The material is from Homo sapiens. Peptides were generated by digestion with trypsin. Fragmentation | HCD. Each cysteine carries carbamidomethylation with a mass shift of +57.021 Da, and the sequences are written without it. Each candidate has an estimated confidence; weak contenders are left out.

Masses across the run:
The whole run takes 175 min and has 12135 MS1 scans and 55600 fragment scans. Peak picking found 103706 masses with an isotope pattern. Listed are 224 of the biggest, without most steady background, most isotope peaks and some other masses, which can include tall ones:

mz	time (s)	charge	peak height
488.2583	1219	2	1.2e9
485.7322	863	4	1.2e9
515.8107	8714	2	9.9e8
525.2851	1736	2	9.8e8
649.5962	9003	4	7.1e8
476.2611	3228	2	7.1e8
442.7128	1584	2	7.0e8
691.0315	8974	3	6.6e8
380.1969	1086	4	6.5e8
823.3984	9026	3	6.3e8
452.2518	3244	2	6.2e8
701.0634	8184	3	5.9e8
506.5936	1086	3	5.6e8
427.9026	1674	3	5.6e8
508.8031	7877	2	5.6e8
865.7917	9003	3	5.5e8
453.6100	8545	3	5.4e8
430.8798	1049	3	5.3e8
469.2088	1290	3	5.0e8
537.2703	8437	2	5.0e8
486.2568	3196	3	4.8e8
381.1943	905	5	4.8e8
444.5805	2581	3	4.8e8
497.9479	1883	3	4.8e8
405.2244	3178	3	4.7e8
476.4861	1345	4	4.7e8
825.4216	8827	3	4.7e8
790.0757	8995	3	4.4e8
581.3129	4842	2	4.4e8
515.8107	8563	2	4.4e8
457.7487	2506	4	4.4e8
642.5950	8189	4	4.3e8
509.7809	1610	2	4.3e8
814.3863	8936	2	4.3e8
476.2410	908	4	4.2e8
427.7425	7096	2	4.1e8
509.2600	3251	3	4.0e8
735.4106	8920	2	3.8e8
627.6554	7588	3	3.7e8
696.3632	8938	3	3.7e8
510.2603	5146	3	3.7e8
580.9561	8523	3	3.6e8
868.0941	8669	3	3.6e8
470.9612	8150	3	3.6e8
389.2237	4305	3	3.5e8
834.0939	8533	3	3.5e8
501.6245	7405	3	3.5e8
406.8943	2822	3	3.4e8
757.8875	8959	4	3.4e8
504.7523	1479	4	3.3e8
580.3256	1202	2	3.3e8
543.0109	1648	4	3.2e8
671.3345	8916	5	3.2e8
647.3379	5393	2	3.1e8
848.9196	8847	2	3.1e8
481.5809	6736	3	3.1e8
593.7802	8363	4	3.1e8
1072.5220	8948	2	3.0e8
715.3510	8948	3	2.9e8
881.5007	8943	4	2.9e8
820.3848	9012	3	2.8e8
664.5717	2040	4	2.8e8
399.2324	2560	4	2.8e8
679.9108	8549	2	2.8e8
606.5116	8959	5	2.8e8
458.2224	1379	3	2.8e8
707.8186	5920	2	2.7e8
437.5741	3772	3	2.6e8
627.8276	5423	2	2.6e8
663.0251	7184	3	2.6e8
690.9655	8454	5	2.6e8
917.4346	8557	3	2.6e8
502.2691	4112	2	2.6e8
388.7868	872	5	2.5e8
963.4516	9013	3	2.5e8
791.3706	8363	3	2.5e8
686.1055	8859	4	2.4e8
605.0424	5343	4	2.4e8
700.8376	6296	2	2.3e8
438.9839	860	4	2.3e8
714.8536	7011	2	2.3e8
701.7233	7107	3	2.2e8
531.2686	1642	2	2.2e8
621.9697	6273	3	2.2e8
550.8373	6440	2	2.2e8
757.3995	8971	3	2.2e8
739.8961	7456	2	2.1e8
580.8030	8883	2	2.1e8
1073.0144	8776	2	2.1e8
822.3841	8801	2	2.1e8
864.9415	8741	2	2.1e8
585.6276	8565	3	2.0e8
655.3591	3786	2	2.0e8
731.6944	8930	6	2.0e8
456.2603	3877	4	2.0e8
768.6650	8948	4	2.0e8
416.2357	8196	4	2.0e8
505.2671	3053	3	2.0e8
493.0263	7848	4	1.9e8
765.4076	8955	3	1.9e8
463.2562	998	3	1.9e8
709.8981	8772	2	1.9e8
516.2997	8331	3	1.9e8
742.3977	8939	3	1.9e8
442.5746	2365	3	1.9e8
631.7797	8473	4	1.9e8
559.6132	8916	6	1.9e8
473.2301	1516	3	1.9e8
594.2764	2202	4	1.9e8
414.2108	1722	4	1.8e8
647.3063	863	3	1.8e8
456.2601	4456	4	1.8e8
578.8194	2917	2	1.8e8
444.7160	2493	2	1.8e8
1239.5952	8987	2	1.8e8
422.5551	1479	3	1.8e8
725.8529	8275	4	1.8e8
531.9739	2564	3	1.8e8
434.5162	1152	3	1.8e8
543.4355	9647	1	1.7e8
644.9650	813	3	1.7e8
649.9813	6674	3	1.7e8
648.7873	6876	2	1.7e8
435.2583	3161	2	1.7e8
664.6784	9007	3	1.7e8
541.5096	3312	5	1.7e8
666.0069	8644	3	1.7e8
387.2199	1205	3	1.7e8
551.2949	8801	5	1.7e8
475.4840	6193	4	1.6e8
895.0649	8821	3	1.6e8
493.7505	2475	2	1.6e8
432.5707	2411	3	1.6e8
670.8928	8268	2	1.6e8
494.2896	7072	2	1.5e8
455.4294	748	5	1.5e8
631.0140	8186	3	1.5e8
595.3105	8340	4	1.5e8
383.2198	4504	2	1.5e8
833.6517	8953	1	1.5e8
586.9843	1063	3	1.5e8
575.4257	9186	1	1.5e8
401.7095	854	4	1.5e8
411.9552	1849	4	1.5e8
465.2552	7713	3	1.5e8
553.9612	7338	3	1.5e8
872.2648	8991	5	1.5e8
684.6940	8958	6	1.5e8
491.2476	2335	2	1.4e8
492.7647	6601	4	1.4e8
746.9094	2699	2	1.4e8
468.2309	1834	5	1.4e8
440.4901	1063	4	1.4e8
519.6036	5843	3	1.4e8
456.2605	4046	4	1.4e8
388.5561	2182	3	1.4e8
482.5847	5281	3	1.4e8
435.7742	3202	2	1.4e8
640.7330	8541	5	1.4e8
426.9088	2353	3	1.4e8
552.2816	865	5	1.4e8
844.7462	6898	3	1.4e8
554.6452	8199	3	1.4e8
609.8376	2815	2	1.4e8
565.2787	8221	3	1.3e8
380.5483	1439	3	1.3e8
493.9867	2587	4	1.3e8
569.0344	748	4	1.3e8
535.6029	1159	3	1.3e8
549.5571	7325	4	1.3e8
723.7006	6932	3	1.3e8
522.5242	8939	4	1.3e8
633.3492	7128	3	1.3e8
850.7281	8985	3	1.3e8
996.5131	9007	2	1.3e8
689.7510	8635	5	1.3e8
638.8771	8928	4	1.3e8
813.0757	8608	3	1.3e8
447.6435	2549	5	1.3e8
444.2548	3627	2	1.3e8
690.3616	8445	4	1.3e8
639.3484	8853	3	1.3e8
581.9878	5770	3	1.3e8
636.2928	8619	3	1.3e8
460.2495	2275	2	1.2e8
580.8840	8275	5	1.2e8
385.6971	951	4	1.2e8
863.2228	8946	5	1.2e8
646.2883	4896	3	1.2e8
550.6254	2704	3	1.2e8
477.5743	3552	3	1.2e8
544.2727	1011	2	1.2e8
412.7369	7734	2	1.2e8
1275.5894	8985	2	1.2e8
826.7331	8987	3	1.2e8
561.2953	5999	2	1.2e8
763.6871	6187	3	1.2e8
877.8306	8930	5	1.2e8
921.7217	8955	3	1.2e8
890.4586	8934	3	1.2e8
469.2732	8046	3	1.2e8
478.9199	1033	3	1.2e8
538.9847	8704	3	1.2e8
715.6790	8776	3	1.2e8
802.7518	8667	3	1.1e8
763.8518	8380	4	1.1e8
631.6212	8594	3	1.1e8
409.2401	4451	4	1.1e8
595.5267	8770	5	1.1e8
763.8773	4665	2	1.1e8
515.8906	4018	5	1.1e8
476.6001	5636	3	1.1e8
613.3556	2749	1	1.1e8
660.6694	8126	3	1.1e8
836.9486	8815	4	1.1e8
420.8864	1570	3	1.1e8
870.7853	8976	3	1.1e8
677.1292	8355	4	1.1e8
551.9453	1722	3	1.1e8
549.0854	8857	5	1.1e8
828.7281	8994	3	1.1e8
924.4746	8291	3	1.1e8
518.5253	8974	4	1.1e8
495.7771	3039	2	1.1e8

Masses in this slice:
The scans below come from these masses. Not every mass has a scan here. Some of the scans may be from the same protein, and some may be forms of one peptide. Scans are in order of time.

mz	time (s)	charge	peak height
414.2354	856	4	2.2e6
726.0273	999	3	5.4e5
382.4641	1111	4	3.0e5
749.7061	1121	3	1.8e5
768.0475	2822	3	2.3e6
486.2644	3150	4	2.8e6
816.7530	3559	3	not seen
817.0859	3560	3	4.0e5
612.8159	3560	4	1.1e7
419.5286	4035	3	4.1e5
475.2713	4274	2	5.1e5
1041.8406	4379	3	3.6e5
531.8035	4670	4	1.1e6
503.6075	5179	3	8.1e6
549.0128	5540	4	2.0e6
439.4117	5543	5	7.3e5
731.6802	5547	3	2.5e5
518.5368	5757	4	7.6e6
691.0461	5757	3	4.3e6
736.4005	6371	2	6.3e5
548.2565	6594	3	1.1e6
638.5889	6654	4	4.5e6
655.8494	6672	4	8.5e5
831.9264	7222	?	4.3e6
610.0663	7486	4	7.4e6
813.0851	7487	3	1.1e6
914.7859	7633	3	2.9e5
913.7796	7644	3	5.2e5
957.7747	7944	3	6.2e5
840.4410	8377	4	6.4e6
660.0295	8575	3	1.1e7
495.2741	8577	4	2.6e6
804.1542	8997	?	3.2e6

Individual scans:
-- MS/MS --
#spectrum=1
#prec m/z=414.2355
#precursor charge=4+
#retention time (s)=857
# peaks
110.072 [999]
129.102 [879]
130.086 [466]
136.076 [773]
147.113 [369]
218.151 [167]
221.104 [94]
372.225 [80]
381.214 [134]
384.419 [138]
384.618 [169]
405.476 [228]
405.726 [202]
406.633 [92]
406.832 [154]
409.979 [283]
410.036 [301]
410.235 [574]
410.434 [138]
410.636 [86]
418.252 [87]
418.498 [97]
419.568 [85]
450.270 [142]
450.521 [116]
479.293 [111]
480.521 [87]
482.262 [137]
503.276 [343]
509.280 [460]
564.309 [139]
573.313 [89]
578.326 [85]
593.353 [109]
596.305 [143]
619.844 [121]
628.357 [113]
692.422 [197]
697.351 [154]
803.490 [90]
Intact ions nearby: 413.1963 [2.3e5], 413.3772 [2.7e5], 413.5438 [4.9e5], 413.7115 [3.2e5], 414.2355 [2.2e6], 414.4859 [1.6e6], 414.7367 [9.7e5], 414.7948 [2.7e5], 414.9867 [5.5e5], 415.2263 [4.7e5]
Interpretation: KHRLSVVHTNTYAK 0.99
Peak assignments: 147.113 is y1+, 218.151 is y2+, 381.214 is y3+, 482.262 is y4+, 596.305 is y5+, 697.351 is y6+, 509.280 is y13+++, 479.293 is b8++, 503.276 is b13+++, 129.102 is y1-H2O+, 130.086 is y1-NH3+, 803.490 is b7-NH3+, 578.326 is b10-NH3++, 628.357 is b11-H2O++, 409.979 is parent-NH3++++, 110.072 is imm(H), 136.076 is imm(Y)

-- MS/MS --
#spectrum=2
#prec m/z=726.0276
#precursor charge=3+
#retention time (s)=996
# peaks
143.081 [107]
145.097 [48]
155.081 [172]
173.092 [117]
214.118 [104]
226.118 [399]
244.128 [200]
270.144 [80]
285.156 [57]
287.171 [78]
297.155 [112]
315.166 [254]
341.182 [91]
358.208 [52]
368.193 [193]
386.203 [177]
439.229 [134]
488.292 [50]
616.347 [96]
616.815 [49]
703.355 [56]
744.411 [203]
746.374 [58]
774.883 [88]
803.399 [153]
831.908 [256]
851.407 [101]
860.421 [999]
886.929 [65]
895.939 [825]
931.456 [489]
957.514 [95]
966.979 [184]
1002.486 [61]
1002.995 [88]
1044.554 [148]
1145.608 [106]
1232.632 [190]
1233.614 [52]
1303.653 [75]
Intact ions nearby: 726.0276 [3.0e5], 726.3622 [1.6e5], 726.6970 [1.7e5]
Interpretation: ATAAAAGGGGSTASTSGGVGAGAGARGK 0.99
Peak assignments: 488.292 is y5+, 616.347 is y7+, 744.411 is y9+, 957.514 is y12+, 1044.554 is y13+, 1145.608 is y14+, 1232.632 is y15+, 616.815 is y15++, 1303.653 is y16+, 746.374 is y18++, 774.883 is y19++, 803.399 is y20++, 831.908 is y21++, 860.421 is y22++, 895.939 is y23++, 931.456 is y24++, 966.979 is y25++, 1002.486 is y26++, 173.092 is b2+, 244.128 is b3+, 315.166 is b4+, 386.203 is b5+, 851.407 is y22-H2O++, 886.929 is y23-H2O++, 155.081 is b2-H2O+, 226.118 is b3-H2O+, 297.155 is b4-H2O+, 368.193 is b5-H2O+, 439.229 is b6-H2O+, 145.097 is a2+, 287.171 is a4+, 358.208 is a5+, 143.081 is int(AA), 214.118 is int(AAA), 285.156 is int(AAAA), 1002.995 is y26++ 13C

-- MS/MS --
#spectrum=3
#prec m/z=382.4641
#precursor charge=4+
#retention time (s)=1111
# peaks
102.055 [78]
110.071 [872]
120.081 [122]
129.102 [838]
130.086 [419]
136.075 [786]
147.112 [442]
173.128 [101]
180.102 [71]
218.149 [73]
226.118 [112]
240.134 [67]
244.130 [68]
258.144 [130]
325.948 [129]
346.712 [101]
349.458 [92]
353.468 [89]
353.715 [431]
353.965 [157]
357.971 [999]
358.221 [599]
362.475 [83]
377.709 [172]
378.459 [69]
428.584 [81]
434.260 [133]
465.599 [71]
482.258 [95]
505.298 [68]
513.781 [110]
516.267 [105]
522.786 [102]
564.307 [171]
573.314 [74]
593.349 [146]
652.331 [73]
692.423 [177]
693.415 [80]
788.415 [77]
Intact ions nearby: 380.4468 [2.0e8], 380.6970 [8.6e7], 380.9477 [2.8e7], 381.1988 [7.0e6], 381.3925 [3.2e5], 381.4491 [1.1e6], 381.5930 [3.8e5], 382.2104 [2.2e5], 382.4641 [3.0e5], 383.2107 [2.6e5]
Interpretation: HRLSVVHTNTYAK via the M+1 peak 0.90
Peak assignments: 147.112 is y1+, 218.149 is y2+, 482.258 is y4+, 593.349 is b5+, 692.423 is b6+, 346.712 is b6++, 522.786 is b9++, 573.314 is b10++, 129.102 is y1-H2O+, 130.086 is y1-NH3+, 513.781 is b9-H2O++, 564.307 is b10-H2O++, 377.709 is parent-H2O++++, 110.071 is imm(H), 136.075 is imm(Y)

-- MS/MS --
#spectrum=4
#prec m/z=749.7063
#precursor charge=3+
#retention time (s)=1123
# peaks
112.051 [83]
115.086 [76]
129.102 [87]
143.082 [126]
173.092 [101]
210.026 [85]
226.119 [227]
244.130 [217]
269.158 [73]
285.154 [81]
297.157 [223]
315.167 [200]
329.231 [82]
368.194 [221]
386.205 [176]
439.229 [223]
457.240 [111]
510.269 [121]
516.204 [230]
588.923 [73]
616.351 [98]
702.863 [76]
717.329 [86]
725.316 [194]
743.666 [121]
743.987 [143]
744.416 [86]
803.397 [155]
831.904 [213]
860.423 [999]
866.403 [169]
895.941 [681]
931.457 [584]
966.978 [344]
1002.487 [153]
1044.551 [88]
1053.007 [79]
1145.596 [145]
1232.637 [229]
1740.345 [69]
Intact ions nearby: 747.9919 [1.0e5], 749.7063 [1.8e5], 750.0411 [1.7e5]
Relative to scan 2, this peptide measures about 71.04 Da heavier. Recurring here: scan 2's y15+, y20++, y21++, y22++, y23++, y24++, y25++ and y26++. Shifted by that mass: that scan's b2+ to 244.130 (b3+ here), b3+ to 315.167 (b4+ here), b4+ to 386.205 (b5+ here), b5+ to 457.240 (b6+ here).
Interpretation: AATAAAAGGGGSTASTSGGVGAGAGARGK 0.99
Peak assignments: 616.351 is y7+, 744.416 is y9+, 1044.551 is y13+, 1145.596 is y14+, 1232.637 is y15+, 702.863 is y17++, 803.397 is y20++, 831.904 is y21++, 860.423 is y22++, 895.941 is y23++, 931.457 is y24++, 966.978 is y25++, 1002.487 is y26++, 1053.007 is y27++, 143.082 is b2+, 244.130 is b3+, 315.167 is b4+, 386.205 is b5+, 457.240 is b6+, 129.102 is y1-H2O+, 226.119 is b3-H2O+, 297.157 is b4-H2O+, 368.194 is b5-H2O+, 439.229 is b6-H2O+, 510.269 is b7-H2O+, 115.086 is a2+, 173.092 is int(AT), 285.154 is int(AAAA)

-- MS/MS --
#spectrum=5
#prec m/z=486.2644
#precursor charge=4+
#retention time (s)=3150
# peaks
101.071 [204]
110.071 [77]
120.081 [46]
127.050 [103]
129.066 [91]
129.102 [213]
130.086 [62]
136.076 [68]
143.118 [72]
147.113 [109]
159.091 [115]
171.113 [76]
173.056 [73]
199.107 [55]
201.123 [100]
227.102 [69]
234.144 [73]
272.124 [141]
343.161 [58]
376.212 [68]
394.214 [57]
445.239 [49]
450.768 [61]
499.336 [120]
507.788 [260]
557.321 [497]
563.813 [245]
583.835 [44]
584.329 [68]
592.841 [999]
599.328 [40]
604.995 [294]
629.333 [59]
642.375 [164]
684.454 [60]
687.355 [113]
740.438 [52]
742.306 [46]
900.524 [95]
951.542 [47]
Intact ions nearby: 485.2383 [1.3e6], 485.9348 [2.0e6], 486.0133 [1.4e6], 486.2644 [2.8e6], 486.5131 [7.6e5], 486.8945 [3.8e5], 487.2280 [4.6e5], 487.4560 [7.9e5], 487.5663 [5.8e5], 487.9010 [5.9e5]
Interpretation: GAGSRLSWPESEGKPRVK via the M+1 peak 0.90
Peak assignments: 147.113 is y1+, 499.336 is y4+, 684.454 is y6+, 900.524 is y8+, 450.768 is y8++, 563.813 is y10++, 376.212 is y10+++, 604.995 is y16+++, 129.066 is b2+, 629.333 is b7+, 129.102 is y1-H2O+, 130.086 is y1-NH3+, 101.071 is a2+, 159.091 is imm(W)

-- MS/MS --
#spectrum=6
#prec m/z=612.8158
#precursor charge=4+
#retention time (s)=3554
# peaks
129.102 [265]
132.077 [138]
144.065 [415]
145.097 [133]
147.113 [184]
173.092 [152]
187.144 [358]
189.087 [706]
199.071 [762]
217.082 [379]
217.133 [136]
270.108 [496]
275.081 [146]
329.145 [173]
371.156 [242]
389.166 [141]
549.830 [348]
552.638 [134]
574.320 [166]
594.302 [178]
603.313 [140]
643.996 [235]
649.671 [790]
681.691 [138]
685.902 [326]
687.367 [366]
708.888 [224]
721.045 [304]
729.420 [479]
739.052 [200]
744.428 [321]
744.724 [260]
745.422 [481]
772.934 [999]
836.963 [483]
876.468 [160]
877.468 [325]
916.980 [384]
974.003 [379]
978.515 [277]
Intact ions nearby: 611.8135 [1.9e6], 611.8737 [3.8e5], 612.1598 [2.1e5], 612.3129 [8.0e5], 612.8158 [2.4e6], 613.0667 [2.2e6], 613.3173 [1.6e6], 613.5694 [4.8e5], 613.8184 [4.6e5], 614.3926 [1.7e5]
Interpretation: DTATLNCQSSGSKPAARLTWRK 0.99
Peak assignments: 147.113 is y1+, 549.830 is y9++, 685.902 is y12++, 729.420 is y13++, 772.934 is y14++, 836.963 is y15++, 916.980 is y16++, 974.003 is y17++, 649.671 is y17+++, 687.367 is y18+++, 721.045 is y19+++, 744.724 is y20+++, 217.082 is b2+, 389.166 is b4+, 129.102 is y1-H2O+, 199.071 is b2-H2O+, 270.108 is b3-H2O+, 371.156 is b4-H2O+, 189.087 is a2+, 145.097 is int(TA-CO), 173.092 is int(TA), 275.081 is int(NC)

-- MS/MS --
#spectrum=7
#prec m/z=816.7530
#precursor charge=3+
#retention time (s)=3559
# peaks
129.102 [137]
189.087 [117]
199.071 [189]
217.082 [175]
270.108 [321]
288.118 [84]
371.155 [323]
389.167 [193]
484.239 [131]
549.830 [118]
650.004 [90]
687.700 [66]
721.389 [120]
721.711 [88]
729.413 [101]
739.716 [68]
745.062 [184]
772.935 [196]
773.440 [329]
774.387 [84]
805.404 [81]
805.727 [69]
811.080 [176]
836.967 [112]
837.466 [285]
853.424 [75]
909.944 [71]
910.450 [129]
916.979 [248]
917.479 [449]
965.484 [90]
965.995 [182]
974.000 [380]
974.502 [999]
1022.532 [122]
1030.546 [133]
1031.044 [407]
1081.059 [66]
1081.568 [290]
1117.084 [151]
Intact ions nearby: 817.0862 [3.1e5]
The same neutral mass as scan 6, in a different charge state and at about the same time. The peaks in common include scan 6's b2+, b4+, y9++, y13++, y14++, y15++, y16++ and y17++.
Interpretation: DTATLNCQSSGSKPAARLTWRK 0.90
Peak assignments: 549.830 is y9++, 729.413 is y13++, 772.935 is y14++, 836.967 is y15++, 916.979 is y16++, 974.000 is y17++, 1030.546 is y18++, 1081.059 is y19++, 217.082 is b2+, 288.118 is b3+, 389.167 is b4+, 129.102 is y1-H2O+, 965.484 is y17-NH3++, 199.071 is b2-H2O+, 270.108 is b3-H2O+, 371.155 is b4-H2O+, 484.239 is b5-H2O+, 189.087 is a2+, 811.080 is parent-NH3+++, 773.440 is y14++ 13C, 917.479 is y16++ 13C

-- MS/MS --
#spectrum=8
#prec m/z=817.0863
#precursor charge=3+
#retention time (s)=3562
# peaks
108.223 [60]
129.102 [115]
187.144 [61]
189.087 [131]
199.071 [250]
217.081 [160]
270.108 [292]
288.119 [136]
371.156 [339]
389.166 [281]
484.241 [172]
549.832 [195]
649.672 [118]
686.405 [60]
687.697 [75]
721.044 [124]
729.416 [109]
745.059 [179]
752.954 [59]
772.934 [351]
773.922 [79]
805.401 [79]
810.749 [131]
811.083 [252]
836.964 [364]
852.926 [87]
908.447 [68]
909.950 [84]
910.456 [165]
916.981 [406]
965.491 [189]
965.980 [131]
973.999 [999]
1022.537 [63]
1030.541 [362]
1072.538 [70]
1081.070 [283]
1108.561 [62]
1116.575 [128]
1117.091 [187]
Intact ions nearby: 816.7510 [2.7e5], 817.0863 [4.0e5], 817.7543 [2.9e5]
Interpretation: DTATLNCQSSGSKPAARLTWRK via the M+1 peak 0.90
Peak assignments: 549.832 is y9++, 729.416 is y13++, 772.934 is y14++, 836.964 is y15++, 916.981 is y16++, 973.999 is y17++, 1030.541 is y18++, 1081.070 is y19++, 721.044 is y19+++, 1116.575 is y20++, 217.081 is b2+, 288.119 is b3+, 389.166 is b4+, 129.102 is y1-H2O+, 686.405 is y5-NH3+, 965.491 is y17-NH3++, 1072.538 is y19-NH3++, 199.071 is b2-H2O+, 270.108 is b3-H2O+, 371.156 is b4-H2O+, 484.241 is b5-H2O+, 189.087 is a2+, 810.749 is parent-H2O+++, 811.083 is parent-NH3+++

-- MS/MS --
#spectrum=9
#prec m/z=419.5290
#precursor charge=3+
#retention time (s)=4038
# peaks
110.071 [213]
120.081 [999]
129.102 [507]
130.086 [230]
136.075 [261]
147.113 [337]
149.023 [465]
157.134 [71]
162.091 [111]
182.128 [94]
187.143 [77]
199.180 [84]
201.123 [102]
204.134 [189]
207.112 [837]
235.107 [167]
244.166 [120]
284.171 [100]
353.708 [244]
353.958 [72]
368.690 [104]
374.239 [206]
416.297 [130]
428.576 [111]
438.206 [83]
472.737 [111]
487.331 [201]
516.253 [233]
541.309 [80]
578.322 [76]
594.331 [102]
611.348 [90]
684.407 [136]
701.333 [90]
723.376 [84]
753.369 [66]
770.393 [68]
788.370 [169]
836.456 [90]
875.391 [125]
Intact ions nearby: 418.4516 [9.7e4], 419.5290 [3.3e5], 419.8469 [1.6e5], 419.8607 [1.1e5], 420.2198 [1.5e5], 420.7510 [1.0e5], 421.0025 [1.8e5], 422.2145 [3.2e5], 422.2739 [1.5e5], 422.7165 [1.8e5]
Interpretation: SFFSSCGSLHK 0.99
Peak assignments: 147.113 is y1+, 284.171 is y2+, 541.309 is y5+, 701.333 is y6+, 788.370 is y7+, 875.391 is y8+, 438.206 is y8++, 235.107 is b2+, 129.102 is y1-H2O+, 130.086 is y1-NH3+, 207.112 is a2+, 201.123 is int(SL), 110.071 is imm(H), 120.081 is imm(F)

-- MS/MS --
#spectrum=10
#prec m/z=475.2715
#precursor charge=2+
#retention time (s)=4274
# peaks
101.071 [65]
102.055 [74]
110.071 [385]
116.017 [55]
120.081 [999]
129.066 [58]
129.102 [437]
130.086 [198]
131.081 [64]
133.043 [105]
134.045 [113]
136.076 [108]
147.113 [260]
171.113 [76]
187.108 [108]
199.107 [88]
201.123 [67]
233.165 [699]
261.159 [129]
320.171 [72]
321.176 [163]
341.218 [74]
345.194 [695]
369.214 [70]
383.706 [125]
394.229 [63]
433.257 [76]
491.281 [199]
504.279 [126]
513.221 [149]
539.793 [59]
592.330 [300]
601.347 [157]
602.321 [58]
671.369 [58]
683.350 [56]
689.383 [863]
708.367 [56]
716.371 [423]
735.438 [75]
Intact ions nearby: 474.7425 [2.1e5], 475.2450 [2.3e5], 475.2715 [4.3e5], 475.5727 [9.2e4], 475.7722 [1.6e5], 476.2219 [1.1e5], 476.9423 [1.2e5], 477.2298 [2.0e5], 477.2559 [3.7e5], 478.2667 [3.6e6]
Interpretation: FLPTGISSK 0.99
Peak assignments: 147.113 is y1+, 321.176 is y3+, 491.281 is y5+, 592.330 is y6+, 689.383 is y7+, 345.194 is y7++, 261.159 is b2+, 129.102 is y1-H2O+, 130.086 is y1-NH3+, 671.369 is y7-H2O+, 233.165 is a2+, 171.113 is int(GI), 199.107 is int(PT), 201.123 is int(IS), 369.214 is int(LPTG), 120.081 is imm(F)

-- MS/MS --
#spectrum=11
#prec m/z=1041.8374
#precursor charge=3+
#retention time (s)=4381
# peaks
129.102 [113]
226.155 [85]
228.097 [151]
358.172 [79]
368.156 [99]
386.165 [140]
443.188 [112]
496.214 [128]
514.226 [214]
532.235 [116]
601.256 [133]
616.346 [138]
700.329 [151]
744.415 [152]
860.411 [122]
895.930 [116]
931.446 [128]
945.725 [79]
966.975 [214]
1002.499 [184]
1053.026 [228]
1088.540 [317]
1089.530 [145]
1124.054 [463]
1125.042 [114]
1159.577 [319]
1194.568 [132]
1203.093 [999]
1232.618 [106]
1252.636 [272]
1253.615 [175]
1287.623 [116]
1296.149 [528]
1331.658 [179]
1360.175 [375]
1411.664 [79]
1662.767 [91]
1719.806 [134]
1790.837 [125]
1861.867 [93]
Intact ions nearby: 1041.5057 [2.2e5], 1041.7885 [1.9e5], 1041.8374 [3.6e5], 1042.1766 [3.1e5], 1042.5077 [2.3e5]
Interpretation: SSAGTGASVSAAATAAAAGGGGSTASTSGGVGAGAGARGK via the M+1 peak 0.90
Peak assignments: 616.346 is y7+, 744.415 is y9+, 1232.618 is y15+, 1719.806 is y22+, 860.411 is y22++, 895.930 is y23++, 931.446 is y24++, 966.975 is y25++, 1002.499 is y26++, 1053.026 is y27++, 1088.540 is y28++, 1124.054 is y29++, 1159.577 is y30++, 1203.093 is y31++, 1252.636 is y32++, 1296.149 is y33++, 1331.658 is y34++, 1360.175 is y35++, 532.235 is b7+, 129.102 is y1-H2O+, 1194.568 is y31-NH3++, 1287.623 is y33-NH3++, 228.097 is b3-H2O+, 386.165 is b5-H2O+, 443.188 is b6-H2O+, 514.226 is b7-H2O+, 601.256 is b8-H2O+, 700.329 is b9-H2O+

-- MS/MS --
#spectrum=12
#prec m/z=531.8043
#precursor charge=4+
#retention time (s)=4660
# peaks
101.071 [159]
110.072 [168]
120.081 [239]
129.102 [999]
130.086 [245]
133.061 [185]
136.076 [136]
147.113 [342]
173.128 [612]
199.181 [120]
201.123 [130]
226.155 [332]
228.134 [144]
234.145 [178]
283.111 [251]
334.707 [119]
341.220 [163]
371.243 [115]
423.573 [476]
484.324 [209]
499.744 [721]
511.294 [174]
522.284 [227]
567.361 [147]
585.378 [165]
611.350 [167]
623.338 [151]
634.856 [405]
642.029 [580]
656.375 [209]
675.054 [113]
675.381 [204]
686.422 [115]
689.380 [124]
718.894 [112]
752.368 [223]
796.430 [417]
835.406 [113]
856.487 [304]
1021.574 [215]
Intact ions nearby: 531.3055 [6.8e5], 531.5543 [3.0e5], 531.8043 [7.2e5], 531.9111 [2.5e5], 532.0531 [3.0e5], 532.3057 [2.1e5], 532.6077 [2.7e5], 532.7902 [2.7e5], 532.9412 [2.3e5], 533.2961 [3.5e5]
Interpretation: RLTLTTSQSLPKPSSHGLAK via the M+2 peak 0.90
Peak assignments: 147.113 is y1+, 796.430 is y8+, 1021.574 is y10+, 511.294 is y10++, 611.350 is y12++, 675.381 is y13++, 718.894 is y14++, 371.243 is b3+, 484.324 is b4+, 585.378 is b5+, 686.422 is b6+, 129.102 is y1-H2O+, 130.086 is y1-NH3+, 201.123 is y2-NH3+, 567.361 is b5-H2O+, 334.707 is b6-H2O++, 101.071 is imm(Q), 110.072 is imm(H)

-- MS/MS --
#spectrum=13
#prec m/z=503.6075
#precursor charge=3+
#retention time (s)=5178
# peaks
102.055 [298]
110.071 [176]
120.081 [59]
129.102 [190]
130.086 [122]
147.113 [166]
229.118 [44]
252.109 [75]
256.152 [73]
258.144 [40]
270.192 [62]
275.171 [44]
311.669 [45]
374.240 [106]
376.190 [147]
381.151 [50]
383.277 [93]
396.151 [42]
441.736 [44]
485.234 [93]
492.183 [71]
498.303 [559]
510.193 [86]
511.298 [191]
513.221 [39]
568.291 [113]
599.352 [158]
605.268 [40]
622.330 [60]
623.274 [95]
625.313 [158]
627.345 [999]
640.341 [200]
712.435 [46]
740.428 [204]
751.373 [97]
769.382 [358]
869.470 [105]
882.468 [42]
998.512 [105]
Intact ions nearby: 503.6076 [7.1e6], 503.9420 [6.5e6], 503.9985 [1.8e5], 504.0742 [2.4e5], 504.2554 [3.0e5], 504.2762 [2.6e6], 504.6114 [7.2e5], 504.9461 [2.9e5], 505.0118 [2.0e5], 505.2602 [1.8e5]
Interpretation: RILDEIEEHNIK 0.99
Peak assignments: 147.113 is y1+, 374.240 is y3+, 511.298 is y4+, 256.152 is y4++, 640.341 is y5+, 769.382 is y6+, 882.468 is y7+, 441.736 is y7++, 270.192 is b2+, 383.277 is b3+, 498.303 is b4+, 627.345 is b5+, 740.428 is b6+, 869.470 is b7+, 998.512 is b8+, 568.291 is b9++, 625.313 is b10++, 129.102 is y1-H2O+, 130.086 is y1-NH3+, 622.330 is y5-H2O+, 311.669 is y5-H2O++, 751.373 is y6-H2O+, 376.190 is y6-H2O++, 599.352 is a5+, 712.435 is a6+, 229.118 is int(LD), 252.109 is int(HN), 381.151 is int(EHN), 396.151 is int(EEH), 510.193 is int(EEHN), 102.055 is imm(E), 110.071 is imm(H)

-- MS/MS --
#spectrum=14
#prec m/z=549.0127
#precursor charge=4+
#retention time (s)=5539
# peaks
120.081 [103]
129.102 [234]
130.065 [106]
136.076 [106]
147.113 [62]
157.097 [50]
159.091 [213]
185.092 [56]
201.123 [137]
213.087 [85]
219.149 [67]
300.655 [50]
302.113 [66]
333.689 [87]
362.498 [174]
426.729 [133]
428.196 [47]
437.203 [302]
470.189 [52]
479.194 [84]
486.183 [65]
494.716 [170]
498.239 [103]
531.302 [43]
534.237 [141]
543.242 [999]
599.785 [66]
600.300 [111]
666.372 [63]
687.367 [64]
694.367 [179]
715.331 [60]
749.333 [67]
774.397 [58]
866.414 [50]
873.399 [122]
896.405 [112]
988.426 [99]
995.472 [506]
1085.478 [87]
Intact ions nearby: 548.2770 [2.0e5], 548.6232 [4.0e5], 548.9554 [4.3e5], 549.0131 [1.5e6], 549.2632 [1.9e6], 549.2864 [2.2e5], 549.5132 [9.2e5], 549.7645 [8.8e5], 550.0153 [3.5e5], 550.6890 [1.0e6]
Interpretation: VFRQYWDIPDGTDCHRK 0.99
Peak assignments: 147.113 is y1+, 600.300 is y4+, 300.655 is y4++, 715.331 is y5+, 873.399 is y7+, 437.203 is y7++, 988.426 is y8+, 494.716 is y8++, 1085.478 is y9+, 543.242 is y9++, 362.498 is y9+++, 599.785 is y10++, 531.302 is b4+, 694.367 is b5+, 995.472 is b7+, 498.239 is b7++, 129.102 is y1-H2O+, 428.196 is y7-H2O++, 534.237 is y9-H2O++, 219.149 is a2+, 666.372 is a5+, 185.092 is int(PD-CO), 213.087 is int(PD), 302.113 is int(WD), 486.183 is int(PDGTD), 120.081 is imm(F), 136.076 is imm(Y), 159.091 is imm(W)

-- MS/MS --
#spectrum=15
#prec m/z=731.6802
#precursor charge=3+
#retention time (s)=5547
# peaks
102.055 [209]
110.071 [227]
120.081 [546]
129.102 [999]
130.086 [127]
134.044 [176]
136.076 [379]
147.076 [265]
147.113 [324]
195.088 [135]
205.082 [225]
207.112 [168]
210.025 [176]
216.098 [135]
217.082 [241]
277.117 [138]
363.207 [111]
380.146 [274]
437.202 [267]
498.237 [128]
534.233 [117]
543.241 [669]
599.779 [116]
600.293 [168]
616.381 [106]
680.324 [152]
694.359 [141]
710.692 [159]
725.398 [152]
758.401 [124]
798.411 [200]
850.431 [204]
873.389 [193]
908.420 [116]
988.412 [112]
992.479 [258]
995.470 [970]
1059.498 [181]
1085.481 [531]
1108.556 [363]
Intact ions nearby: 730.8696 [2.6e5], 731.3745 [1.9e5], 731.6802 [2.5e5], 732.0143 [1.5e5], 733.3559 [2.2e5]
The same neutral mass as scan 14, in a different charge state and at about the same time. Recurring here: scan 14's y1+, y4+, y7+, y7++, y8+, y9+, y9++ and y10++.
Interpretation: VFRQYWDIPDGTDCHRK 0.90
Peak assignments: 147.113 is y1+, 600.293 is y4+, 873.389 is y7+, 437.202 is y7++, 988.412 is y8+, 1085.481 is y9+, 543.241 is y9++, 599.779 is y10++, 694.359 is b5+, 995.470 is b7+, 498.237 is b7++, 1108.556 is b8+, 129.102 is y1-H2O+, 130.086 is y1-NH3+, 534.233 is y9-H2O++, 680.324 is b11-H2O++, 217.082 is int(TD), 110.071 is imm(H), 120.081 is imm(F), 136.076 is imm(Y)

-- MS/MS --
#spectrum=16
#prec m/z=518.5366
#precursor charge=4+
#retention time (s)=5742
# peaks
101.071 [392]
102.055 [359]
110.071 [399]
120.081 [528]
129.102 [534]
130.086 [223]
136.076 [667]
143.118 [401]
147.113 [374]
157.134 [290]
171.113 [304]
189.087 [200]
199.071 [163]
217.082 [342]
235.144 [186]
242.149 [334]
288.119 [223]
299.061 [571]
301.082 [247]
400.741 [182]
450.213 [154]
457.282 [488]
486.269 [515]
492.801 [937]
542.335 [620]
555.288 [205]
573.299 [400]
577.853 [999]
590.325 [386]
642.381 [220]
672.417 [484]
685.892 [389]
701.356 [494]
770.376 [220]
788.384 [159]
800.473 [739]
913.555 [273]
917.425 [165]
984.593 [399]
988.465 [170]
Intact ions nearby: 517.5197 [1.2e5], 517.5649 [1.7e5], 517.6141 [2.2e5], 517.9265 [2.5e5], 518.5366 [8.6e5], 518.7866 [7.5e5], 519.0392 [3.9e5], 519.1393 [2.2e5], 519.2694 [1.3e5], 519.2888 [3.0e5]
Interpretation: LRTDSQSEAVAIQAIRNAK 0.99
Peak assignments: 147.113 is y1+, 672.417 is y6+, 800.473 is y7+, 400.741 is y7++, 913.555 is y8+, 457.282 is y8++, 984.593 is y9+, 492.801 is y9++, 542.335 is y10++, 577.853 is y11++, 685.892 is y13++, 486.269 is b4+, 573.299 is b5+, 701.356 is b6+, 788.384 is b7+, 917.425 is b8+, 988.465 is b9+, 129.102 is y1-H2O+, 130.086 is y1-NH3+, 555.288 is b5-H2O+, 770.376 is b7-H2O+, 450.213 is b8-H2O++, 143.118 is int(AV-CO), 171.113 is int(AV), 189.087 is int(TD-CO), 199.071 is int(TD-H2O), 217.082 is int(TD), 242.149 is int(IQ), 288.119 is int(SEA), 101.071 is imm(Q), 102.055 is imm(E)

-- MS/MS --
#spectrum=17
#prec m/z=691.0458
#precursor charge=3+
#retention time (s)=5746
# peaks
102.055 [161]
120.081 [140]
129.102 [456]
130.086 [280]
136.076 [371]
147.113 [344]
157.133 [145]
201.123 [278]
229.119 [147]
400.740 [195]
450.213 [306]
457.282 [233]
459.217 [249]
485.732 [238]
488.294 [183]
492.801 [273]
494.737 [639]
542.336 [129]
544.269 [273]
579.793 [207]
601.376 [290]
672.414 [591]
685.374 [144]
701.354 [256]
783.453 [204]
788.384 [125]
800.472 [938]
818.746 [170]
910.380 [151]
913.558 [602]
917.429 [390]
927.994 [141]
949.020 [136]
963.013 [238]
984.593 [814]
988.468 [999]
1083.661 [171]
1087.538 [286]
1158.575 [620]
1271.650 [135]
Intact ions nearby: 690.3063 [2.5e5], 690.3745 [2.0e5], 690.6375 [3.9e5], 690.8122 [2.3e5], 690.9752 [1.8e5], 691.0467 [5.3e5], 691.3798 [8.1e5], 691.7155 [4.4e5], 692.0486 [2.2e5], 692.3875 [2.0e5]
The same neutral mass as scan 16, in a different charge state and at about the same time. Recurring here: scan 16's y6+, y7+, y7++, y8+, y8++, y9+, y9++ and y10++.
Interpretation: LRTDSQSEAVAIQAIRNAK 0.99
Peak assignments: 147.113 is y1+, 488.294 is y4+, 601.376 is y5+, 672.414 is y6+, 800.472 is y7+, 400.740 is y7++, 913.558 is y8+, 457.282 is y8++, 984.593 is y9+, 492.801 is y9++, 1083.661 is y10+, 542.336 is y10++, 701.354 is b6+, 788.384 is b7+, 917.429 is b8+, 459.217 is b8++, 988.468 is b9+, 494.737 is b9++, 1087.538 is b10+, 544.269 is b10++, 1158.575 is b11+, 579.793 is b11++, 1271.650 is b12+, 963.013 is b18++, 129.102 is y1-H2O+, 130.086 is y1-NH3+, 201.123 is y2-NH3+, 783.453 is y7-NH3+, 450.213 is b8-H2O++, 485.732 is b9-H2O++, 685.374 is parent-NH3+++, 102.055 is imm(E)

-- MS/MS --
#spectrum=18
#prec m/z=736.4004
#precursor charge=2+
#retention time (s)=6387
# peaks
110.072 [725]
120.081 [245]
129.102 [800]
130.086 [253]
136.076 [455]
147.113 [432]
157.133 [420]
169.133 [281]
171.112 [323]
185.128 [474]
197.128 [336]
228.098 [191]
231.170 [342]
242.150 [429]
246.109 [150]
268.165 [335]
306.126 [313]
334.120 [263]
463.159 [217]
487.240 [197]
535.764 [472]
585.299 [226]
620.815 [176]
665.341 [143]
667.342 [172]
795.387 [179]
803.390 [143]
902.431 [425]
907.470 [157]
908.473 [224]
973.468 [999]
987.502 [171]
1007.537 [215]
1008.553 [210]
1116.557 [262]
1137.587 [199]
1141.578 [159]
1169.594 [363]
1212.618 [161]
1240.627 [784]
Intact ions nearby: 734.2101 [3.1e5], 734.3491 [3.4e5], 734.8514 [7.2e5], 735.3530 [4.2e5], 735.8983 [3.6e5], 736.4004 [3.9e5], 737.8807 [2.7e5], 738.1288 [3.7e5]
Interpretation: SSAASVGRADAPVALV via the M+1 peak 0.90
Peak assignments: 231.170 is y2+, 246.109 is b3+, 902.431 is b10+, 973.468 is b11+, 487.240 is b11++, 535.764 is b12++, 1169.594 is b13+, 585.299 is b13++, 1240.627 is b14+, 620.815 is b14++, 228.098 is b3-H2O+, 268.165 is int(APV)

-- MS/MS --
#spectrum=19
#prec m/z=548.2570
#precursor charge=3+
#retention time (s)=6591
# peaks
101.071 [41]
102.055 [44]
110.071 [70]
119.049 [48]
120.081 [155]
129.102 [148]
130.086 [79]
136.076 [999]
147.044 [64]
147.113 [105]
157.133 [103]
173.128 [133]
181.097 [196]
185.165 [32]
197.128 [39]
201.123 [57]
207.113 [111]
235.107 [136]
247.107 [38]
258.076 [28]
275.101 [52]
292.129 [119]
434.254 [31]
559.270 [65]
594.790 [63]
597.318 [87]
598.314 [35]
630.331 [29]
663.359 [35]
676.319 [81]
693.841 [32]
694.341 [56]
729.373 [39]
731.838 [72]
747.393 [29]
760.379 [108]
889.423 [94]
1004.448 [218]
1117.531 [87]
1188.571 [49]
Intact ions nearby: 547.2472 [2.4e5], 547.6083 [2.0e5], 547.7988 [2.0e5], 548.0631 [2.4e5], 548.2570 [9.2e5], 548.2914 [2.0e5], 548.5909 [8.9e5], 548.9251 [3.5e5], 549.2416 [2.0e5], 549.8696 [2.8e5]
Interpretation: YQYAIDEYYRMK 0.99
Peak assignments: 147.113 is y1+, 434.254 is y3+, 597.318 is y4+, 760.379 is y5+, 889.423 is y6+, 1004.448 is y7+, 1117.531 is y8+, 559.270 is y8++, 1188.571 is y9+, 594.790 is y9++, 676.319 is y10++, 292.129 is b2+, 129.102 is y1-H2O+, 130.086 is y1-NH3+, 731.838 is y11-NH3++, 275.101 is b2-NH3+, 207.113 is int(YA-CO), 235.107 is int(YA), 101.071 is imm(Q), 102.055 is imm(E), 136.076 is imm(Y)

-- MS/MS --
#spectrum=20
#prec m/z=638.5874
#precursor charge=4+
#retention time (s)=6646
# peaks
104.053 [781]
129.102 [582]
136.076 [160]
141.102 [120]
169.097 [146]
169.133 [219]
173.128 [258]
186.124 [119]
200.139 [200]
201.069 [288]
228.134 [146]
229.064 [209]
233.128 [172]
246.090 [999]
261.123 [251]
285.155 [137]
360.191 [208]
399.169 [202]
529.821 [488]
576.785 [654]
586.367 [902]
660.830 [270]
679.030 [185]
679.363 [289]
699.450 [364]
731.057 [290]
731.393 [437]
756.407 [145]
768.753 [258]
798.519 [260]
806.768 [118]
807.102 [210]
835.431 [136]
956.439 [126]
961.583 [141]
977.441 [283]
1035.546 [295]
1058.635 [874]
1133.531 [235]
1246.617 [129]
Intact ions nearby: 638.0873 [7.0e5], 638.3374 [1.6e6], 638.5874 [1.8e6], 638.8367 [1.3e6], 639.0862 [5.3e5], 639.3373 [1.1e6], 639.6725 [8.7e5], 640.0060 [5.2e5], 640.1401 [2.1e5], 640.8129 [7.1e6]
Interpretation: SIYTRSVIDPVPAPVGDSHVDGAAK 0.60 or none of these 0.40
Peak assignments: 233.128 is y7+++, 956.439 is y10+, 576.785 is y12++, 660.830 is y14++, 1035.546 is b9+, 129.102 is y1-H2O+, 200.139 is y2-H2O+, 173.128 is a2+, 136.076 is imm(Y)

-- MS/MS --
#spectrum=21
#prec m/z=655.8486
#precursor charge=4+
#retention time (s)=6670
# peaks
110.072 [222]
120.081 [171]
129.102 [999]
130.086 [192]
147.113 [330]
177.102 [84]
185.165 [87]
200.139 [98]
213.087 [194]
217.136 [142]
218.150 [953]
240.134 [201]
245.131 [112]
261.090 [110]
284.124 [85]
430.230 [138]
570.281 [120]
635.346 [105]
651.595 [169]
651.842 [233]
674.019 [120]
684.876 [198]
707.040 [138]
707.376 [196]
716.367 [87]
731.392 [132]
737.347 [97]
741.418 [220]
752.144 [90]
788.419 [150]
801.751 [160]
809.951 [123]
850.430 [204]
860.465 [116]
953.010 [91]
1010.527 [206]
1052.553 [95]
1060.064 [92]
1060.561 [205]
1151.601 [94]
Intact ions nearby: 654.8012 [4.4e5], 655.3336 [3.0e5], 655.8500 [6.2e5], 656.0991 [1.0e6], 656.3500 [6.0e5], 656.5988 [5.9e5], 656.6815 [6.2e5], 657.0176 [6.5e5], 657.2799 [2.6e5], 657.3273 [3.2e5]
Interpretation: KEMLVDGQTHLVLIREEAGAPDAK 0.99
Peak assignments: 147.113 is y1+, 218.150 is y2+, 430.230 is y4+, 635.346 is y12++, 684.876 is y13++, 741.418 is y14++, 809.951 is y15++, 860.465 is y16++, 953.010 is y18++, 1010.527 is y19++, 674.019 is y19+++, 1060.064 is y20++, 707.040 is y20+++, 788.419 is y22+++, 716.367 is b6+, 570.281 is b10++, 1060.561 is b19++, 707.376 is b19+++, 801.751 is b22+++, 129.102 is y1-H2O+, 130.086 is y1-NH3+, 200.139 is y2-H2O+, 240.134 is b2-H2O+, 651.595 is parent-NH3++++, 213.087 is int(PD), 217.136 is int(ML-CO), 245.131 is int(ML), 261.090 is int(EM), 284.124 is int(APD), 110.072 is imm(H), 651.842 is parent-NH3++++ 13C

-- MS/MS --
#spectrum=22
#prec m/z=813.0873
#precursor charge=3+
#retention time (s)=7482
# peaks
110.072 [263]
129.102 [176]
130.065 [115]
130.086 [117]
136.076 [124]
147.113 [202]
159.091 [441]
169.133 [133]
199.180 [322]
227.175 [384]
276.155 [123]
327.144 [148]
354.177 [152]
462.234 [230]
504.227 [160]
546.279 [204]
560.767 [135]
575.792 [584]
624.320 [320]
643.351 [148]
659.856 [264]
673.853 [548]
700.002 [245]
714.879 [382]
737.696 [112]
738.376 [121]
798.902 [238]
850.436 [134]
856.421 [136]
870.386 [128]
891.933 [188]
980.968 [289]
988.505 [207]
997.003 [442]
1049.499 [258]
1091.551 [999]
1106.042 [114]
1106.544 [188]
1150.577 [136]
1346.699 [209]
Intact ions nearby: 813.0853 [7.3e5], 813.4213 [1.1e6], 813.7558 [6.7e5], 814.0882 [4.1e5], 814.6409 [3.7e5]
Interpretation: LLLHCEGRGNPVPQQYLWEK 0.99
Peak assignments: 147.113 is y1+, 276.155 is y2+, 462.234 is y3+, 738.376 is y5+, 1091.551 is y8+, 546.279 is y8++, 980.968 is y16++, 1049.499 is y17++, 700.002 is y17+++, 1106.042 is y18++, 737.696 is y18+++, 227.175 is b2+, 1150.577 is b10+, 575.792 is b10++, 624.320 is b11++, 1346.699 is b12+, 673.853 is b12++, 850.436 is b15++, 988.505 is b17++, 129.102 is y1-H2O+, 130.086 is y1-NH3+, 199.180 is a2+, 354.177 is int(PQQ), 110.072 is imm(H), 136.076 is imm(Y), 159.091 is imm(W), 1106.544 is y18++ 13C

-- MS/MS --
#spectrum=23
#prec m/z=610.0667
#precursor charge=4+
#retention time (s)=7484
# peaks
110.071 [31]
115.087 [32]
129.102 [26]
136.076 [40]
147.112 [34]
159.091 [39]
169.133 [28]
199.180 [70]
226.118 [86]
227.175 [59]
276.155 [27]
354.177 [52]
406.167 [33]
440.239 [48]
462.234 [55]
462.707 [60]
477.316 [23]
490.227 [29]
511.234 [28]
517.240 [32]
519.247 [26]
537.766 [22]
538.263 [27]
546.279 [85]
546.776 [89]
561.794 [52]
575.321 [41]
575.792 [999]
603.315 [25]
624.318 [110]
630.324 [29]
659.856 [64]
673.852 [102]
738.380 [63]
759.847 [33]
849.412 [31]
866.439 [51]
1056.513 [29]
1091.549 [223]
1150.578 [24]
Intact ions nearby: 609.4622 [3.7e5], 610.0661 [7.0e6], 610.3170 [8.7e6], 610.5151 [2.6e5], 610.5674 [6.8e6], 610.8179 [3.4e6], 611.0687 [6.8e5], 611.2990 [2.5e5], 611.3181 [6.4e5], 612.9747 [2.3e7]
Same neutral mass as scan 22, in a different charge state and at about the same time. The peaks in common include scan 22's b11++, b12++, y1+, y2+, y3+, y5+, y8+ and y8++.
Interpretation: LLLHCEGRGNPVPQQYLWEK 0.99
Peak assignments: 147.112 is y1+, 276.155 is y2+, 462.234 is y3+, 575.321 is y4+, 738.380 is y5+, 866.439 is y6+, 1091.549 is y8+, 546.279 is y8++, 227.175 is b2+, 477.316 is b4+, 1150.578 is b10+, 575.792 is b10++, 624.318 is b11++, 673.852 is b12++, 129.102 is y1-H2O+, 849.412 is y6-NH3+, 537.766 is y8-NH3++, 199.180 is a2+, 226.118 is int(PQ), 354.177 is int(PQQ), 517.240 is int(PQQY), 630.324 is int(PQQYL), 110.071 is imm(H), 136.076 is imm(Y), 159.091 is imm(W), 538.263 is y8-NH3++ 13C, 546.776 is y8++ 13C

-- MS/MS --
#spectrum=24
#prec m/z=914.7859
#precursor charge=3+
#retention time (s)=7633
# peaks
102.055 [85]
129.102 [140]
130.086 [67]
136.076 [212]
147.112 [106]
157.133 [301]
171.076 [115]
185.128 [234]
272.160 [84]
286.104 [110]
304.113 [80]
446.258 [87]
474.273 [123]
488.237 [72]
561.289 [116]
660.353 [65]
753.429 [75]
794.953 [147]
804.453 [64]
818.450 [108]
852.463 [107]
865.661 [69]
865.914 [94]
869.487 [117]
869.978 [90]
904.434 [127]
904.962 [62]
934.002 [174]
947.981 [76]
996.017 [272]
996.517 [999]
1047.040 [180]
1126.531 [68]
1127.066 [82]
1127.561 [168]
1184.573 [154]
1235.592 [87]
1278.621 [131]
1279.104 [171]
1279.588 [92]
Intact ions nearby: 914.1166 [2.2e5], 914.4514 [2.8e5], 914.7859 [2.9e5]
Interpretation: ALSTDCTPSGDLSPLSREPPPSPMVK via the M+3 peak 0.90
Peak assignments: 147.112 is y1+, 474.273 is y4+, 852.463 is y8+, 996.017 is y19++, 185.128 is b2+, 272.160 is b3+, 488.237 is b5+, 129.102 is y1-H2O+, 130.086 is y1-NH3+, 157.133 is a2+, 286.104 is int(STD-H2O), 304.113 is int(STD), 102.055 is imm(E), 996.517 is y19++ 13C

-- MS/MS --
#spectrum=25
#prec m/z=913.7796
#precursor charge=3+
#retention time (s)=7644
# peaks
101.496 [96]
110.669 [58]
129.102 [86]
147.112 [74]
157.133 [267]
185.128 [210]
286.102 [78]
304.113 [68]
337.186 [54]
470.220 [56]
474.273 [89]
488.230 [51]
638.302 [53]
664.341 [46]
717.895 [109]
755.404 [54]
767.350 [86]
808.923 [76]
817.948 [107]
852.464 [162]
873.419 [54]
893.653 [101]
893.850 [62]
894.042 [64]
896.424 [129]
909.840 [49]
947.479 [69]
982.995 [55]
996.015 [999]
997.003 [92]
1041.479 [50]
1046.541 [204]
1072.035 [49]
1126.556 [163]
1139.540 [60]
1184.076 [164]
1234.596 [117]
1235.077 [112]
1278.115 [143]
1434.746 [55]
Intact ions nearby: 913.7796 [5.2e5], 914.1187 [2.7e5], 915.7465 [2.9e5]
Interpretation: ALSTDCTPSGDLSPLSREPPPSPMVK 0.99
Peak assignments: 147.112 is y1+, 474.273 is y4+, 755.404 is y7+, 852.464 is y8+, 717.895 is y13++, 817.948 is y15++, 947.479 is y18++, 996.015 is y19++, 1046.541 is y20++, 1126.556 is y21++, 1184.076 is y22++, 1234.596 is y23++, 1278.115 is y24++, 185.128 is b2+, 488.230 is b5+, 1041.479 is b20++, 129.102 is y1-H2O+, 470.220 is b5-H2O+, 157.133 is a2+, 286.102 is int(STD-H2O), 304.113 is int(STD)

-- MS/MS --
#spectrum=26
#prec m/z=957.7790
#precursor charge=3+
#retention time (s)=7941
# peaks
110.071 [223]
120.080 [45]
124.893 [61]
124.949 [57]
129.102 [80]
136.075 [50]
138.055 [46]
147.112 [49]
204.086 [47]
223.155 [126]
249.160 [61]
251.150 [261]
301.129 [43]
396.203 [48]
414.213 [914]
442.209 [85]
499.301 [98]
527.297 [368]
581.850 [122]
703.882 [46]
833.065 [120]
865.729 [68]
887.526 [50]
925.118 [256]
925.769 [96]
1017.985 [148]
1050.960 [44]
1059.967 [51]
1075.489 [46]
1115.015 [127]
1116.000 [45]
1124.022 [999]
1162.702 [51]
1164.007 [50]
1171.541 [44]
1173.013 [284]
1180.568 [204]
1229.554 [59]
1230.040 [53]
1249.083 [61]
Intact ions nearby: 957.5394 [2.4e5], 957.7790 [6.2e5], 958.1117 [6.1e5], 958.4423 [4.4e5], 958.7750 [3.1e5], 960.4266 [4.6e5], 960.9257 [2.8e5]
Interpretation: IYHLPDAES[+79.9663]DEDEDFKEQTRLLK 0.80 or none of these 0.20
Peak assignments: 147.112 is y1+, 887.526 is y7+, 1162.702 is y9+, 581.850 is y9++, 703.882 is y11++, 1173.013 is y19++, 1229.554 is y20++, 865.729 is y21+++, 414.213 is b3+, 527.297 is b4+, 129.102 is y1-H2O+, 1017.985 is y17-H3PO4++, 1075.489 is y18-H3PO4++, 1124.022 is y19-H3PO4++, 1164.007 is y19-H2O++, 1180.568 is y20-H3PO4++, 1249.083 is y21-H3PO4++, 396.203 is b3-H2O+, 249.160 is a2+, 499.301 is a4+, 925.118 is parent-H3PO4+++, 223.155 is int(HL-CO), 251.150 is int(HL), 301.129 is int(YH), 110.071 is imm(H), 120.080 is imm(F), 136.075 is imm(Y)

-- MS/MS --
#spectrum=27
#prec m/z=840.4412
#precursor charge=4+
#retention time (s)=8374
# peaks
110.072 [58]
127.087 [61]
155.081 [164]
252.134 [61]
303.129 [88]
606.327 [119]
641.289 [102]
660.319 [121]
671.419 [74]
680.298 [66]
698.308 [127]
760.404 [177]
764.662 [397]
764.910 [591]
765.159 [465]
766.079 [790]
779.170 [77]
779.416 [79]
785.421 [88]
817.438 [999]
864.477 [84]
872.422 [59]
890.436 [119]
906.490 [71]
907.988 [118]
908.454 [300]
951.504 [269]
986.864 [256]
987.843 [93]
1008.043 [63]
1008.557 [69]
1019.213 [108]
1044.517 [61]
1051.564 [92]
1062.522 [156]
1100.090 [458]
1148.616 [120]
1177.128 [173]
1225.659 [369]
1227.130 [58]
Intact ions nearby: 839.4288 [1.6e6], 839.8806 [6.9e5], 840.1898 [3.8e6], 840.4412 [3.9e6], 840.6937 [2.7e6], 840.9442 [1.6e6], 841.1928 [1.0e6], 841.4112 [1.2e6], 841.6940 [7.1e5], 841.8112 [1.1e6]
Interpretation: STGGPPGSGPLPGPPSLSSGSGSRELLGAELRASPK via the M+1 peak 0.90
Peak assignments: 671.419 is y6+, 864.477 is y17++, 907.988 is y18++, 951.504 is y19++, 1008.043 is y20++, 1051.564 is y21++, 1100.090 is y22++, 1148.616 is y23++, 766.079 is y23+++, 1177.128 is y24++, 1225.659 is y25++, 817.438 is y25+++, 906.490 is y28+++, 986.864 is y31+++, 1019.213 is y32+++, 303.129 is b4+, 641.289 is b8+, 698.308 is b9+, 908.454 is b11+, 1062.522 is b13+, 680.298 is b9-H2O+, 890.436 is b11-H2O+, 1044.517 is b13-H2O+, 127.087 is int(GP-CO), 155.081 is int(GP), 252.134 is int(GPP)

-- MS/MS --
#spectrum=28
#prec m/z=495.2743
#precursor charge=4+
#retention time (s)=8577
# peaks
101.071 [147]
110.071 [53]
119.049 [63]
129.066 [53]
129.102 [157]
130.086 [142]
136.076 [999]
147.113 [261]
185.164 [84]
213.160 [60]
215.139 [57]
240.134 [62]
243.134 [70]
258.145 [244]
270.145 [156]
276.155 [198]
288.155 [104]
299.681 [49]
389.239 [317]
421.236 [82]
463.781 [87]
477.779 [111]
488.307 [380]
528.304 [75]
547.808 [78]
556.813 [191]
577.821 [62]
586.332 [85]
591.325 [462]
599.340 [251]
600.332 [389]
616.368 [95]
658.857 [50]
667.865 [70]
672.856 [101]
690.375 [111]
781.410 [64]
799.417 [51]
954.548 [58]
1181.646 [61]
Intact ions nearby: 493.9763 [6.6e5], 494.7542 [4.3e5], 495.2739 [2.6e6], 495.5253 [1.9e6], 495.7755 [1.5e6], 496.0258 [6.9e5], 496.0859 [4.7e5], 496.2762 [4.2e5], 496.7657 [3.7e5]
Interpretation: SSLIHRFLTGSYQVLEK 0.99
Peak assignments: 147.113 is y1+, 276.155 is y2+, 389.239 is y3+, 488.307 is y4+, 616.368 is y5+, 288.155 is b3+, 421.236 is b7++, 954.548 is b8+, 477.779 is b8++, 528.304 is b9++, 556.813 is b10++, 600.332 is b11++, 129.102 is y1-H2O+, 130.086 is y1-NH3+, 258.145 is y2-H2O+, 599.340 is y5-NH3+, 299.681 is y5-H2O++, 270.145 is b3-H2O+, 547.808 is b10-H2O++, 1181.646 is b11-H2O+, 591.325 is b11-H2O++, 672.856 is b12-H2O++, 185.164 is int(VL-CO), 213.160 is int(VL), 215.139 is int(LT), 243.134 is int(LE), 101.071 is imm(Q), 110.071 is imm(H), 136.076 is imm(Y)

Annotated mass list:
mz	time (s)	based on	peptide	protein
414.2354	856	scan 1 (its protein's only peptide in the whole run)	KHRLSVVHTNTYAK	ADAM22 (rests on one peptide)
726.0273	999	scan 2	ATAAAAGGGGSTASTSGGVGAGAGARGK	AGAP2
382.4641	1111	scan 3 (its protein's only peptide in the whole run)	HRLSVVHTNTYAK via the M+1 peak	ADAM22 (rests on one peptide)
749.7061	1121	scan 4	AATAAAAGGGGSTASTSGGVGAGAGARGK	AGAP2
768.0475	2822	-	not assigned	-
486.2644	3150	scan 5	GAGSRLSWPESEGKPRVK via the M+1 peak	AGAP2
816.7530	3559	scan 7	DTATLNCQSSGSKPAARLTWRK	CADM3
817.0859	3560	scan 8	DTATLNCQSSGSKPAARLTWRK via the M+1 peak	CADM3
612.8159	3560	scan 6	DTATLNCQSSGSKPAARLTWRK	CADM3
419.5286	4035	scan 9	SFFSSCGSLHK	SOS2
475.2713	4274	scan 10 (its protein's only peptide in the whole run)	FLPTGISSK	ZZEF1 (rests on one peptide)
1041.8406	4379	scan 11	SSAGTGASVSAAATAAAAGGGGSTASTSGGVGAGAGARGK via the M+1 peak	AGAP2
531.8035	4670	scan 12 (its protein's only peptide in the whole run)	RLTLTTSQSLPKPSSHGLAK via the M+2 peak	HYCC1 (rests on one peptide)
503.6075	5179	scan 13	RILDEIEEHNIK	SEPTIN2
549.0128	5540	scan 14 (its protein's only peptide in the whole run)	VFRQYWDIPDGTDCHRK	NDUFA11 (rests on one peptide)
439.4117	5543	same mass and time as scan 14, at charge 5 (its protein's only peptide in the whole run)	VFRQYWDIPDGTDCHRK	NDUFA11 (rests on one peptide)
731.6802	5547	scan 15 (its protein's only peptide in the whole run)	VFRQYWDIPDGTDCHRK	NDUFA11 (rests on one peptide)
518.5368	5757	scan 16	LRTDSQSEAVAIQAIRNAK	AGAP2
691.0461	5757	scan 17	LRTDSQSEAVAIQAIRNAK	AGAP2
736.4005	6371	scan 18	SSAASVGRADAPVALV via the M+1 peak	AGAP2
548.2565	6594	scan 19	YQYAIDEYYRMK	FAM177A1
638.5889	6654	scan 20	SIYTRSVIDPVPAPVGDSHVDGAAK (uncertain)	PAK2, if the peptide is right
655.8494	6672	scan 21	KEMLVDGQTHLVLIREEAGAPDAK	AGAP2
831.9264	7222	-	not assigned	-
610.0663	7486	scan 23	LLLHCEGRGNPVPQQYLWEK	CADM3
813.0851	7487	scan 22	LLLHCEGRGNPVPQQYLWEK	CADM3
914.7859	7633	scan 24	ALSTDCTPSGDLSPLSREPPPSPMVK via the M+3 peak	AGAP2
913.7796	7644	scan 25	ALSTDCTPSGDLSPLSREPPPSPMVK	AGAP2
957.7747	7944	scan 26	IYHLPDAES[+79.9663]DEDEDFKEQTRLLK (uncertain)	SEPTIN2, if the peptide is right
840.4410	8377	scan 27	STGGPPGSGPLPGPPSLSSGSGSRELLGAELRASPK via the M+1 peak	AGAP2
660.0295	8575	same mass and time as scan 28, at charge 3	SSLIHRFLTGSYQVLEK	AGAP2
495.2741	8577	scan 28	SSLIHRFLTGSYQVLEK	AGAP2
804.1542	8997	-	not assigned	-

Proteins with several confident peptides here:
- Scans 1 and 3: 2 peptides of Disintegrin and metalloproteinase domain-containing protein 22 (ADAM22, Q9P0K1). These scans cover residues 254-267 of its 906 residues.
- Scans 2, 4, 5, 11, 16, 17, 18, 21, 24, 25, 27 and 28: 10 peptides of Arf-GAP with GTPase, ANK repeat and PH domain-containing protein 2 (AGAP2, Q99490). These scans cover residues 205-222, 226-265, 355-390, 420-436, 444-467, 806-831, 923-941 and 1177-1192 of its 1192 residues.
- Scans 6, 7, 8, 22 and 23: 2 peptides of Cell adhesion molecule 3 (CADM3, Q8N126). These scans cover residues 146-167 and 250-269 of its 398 residues.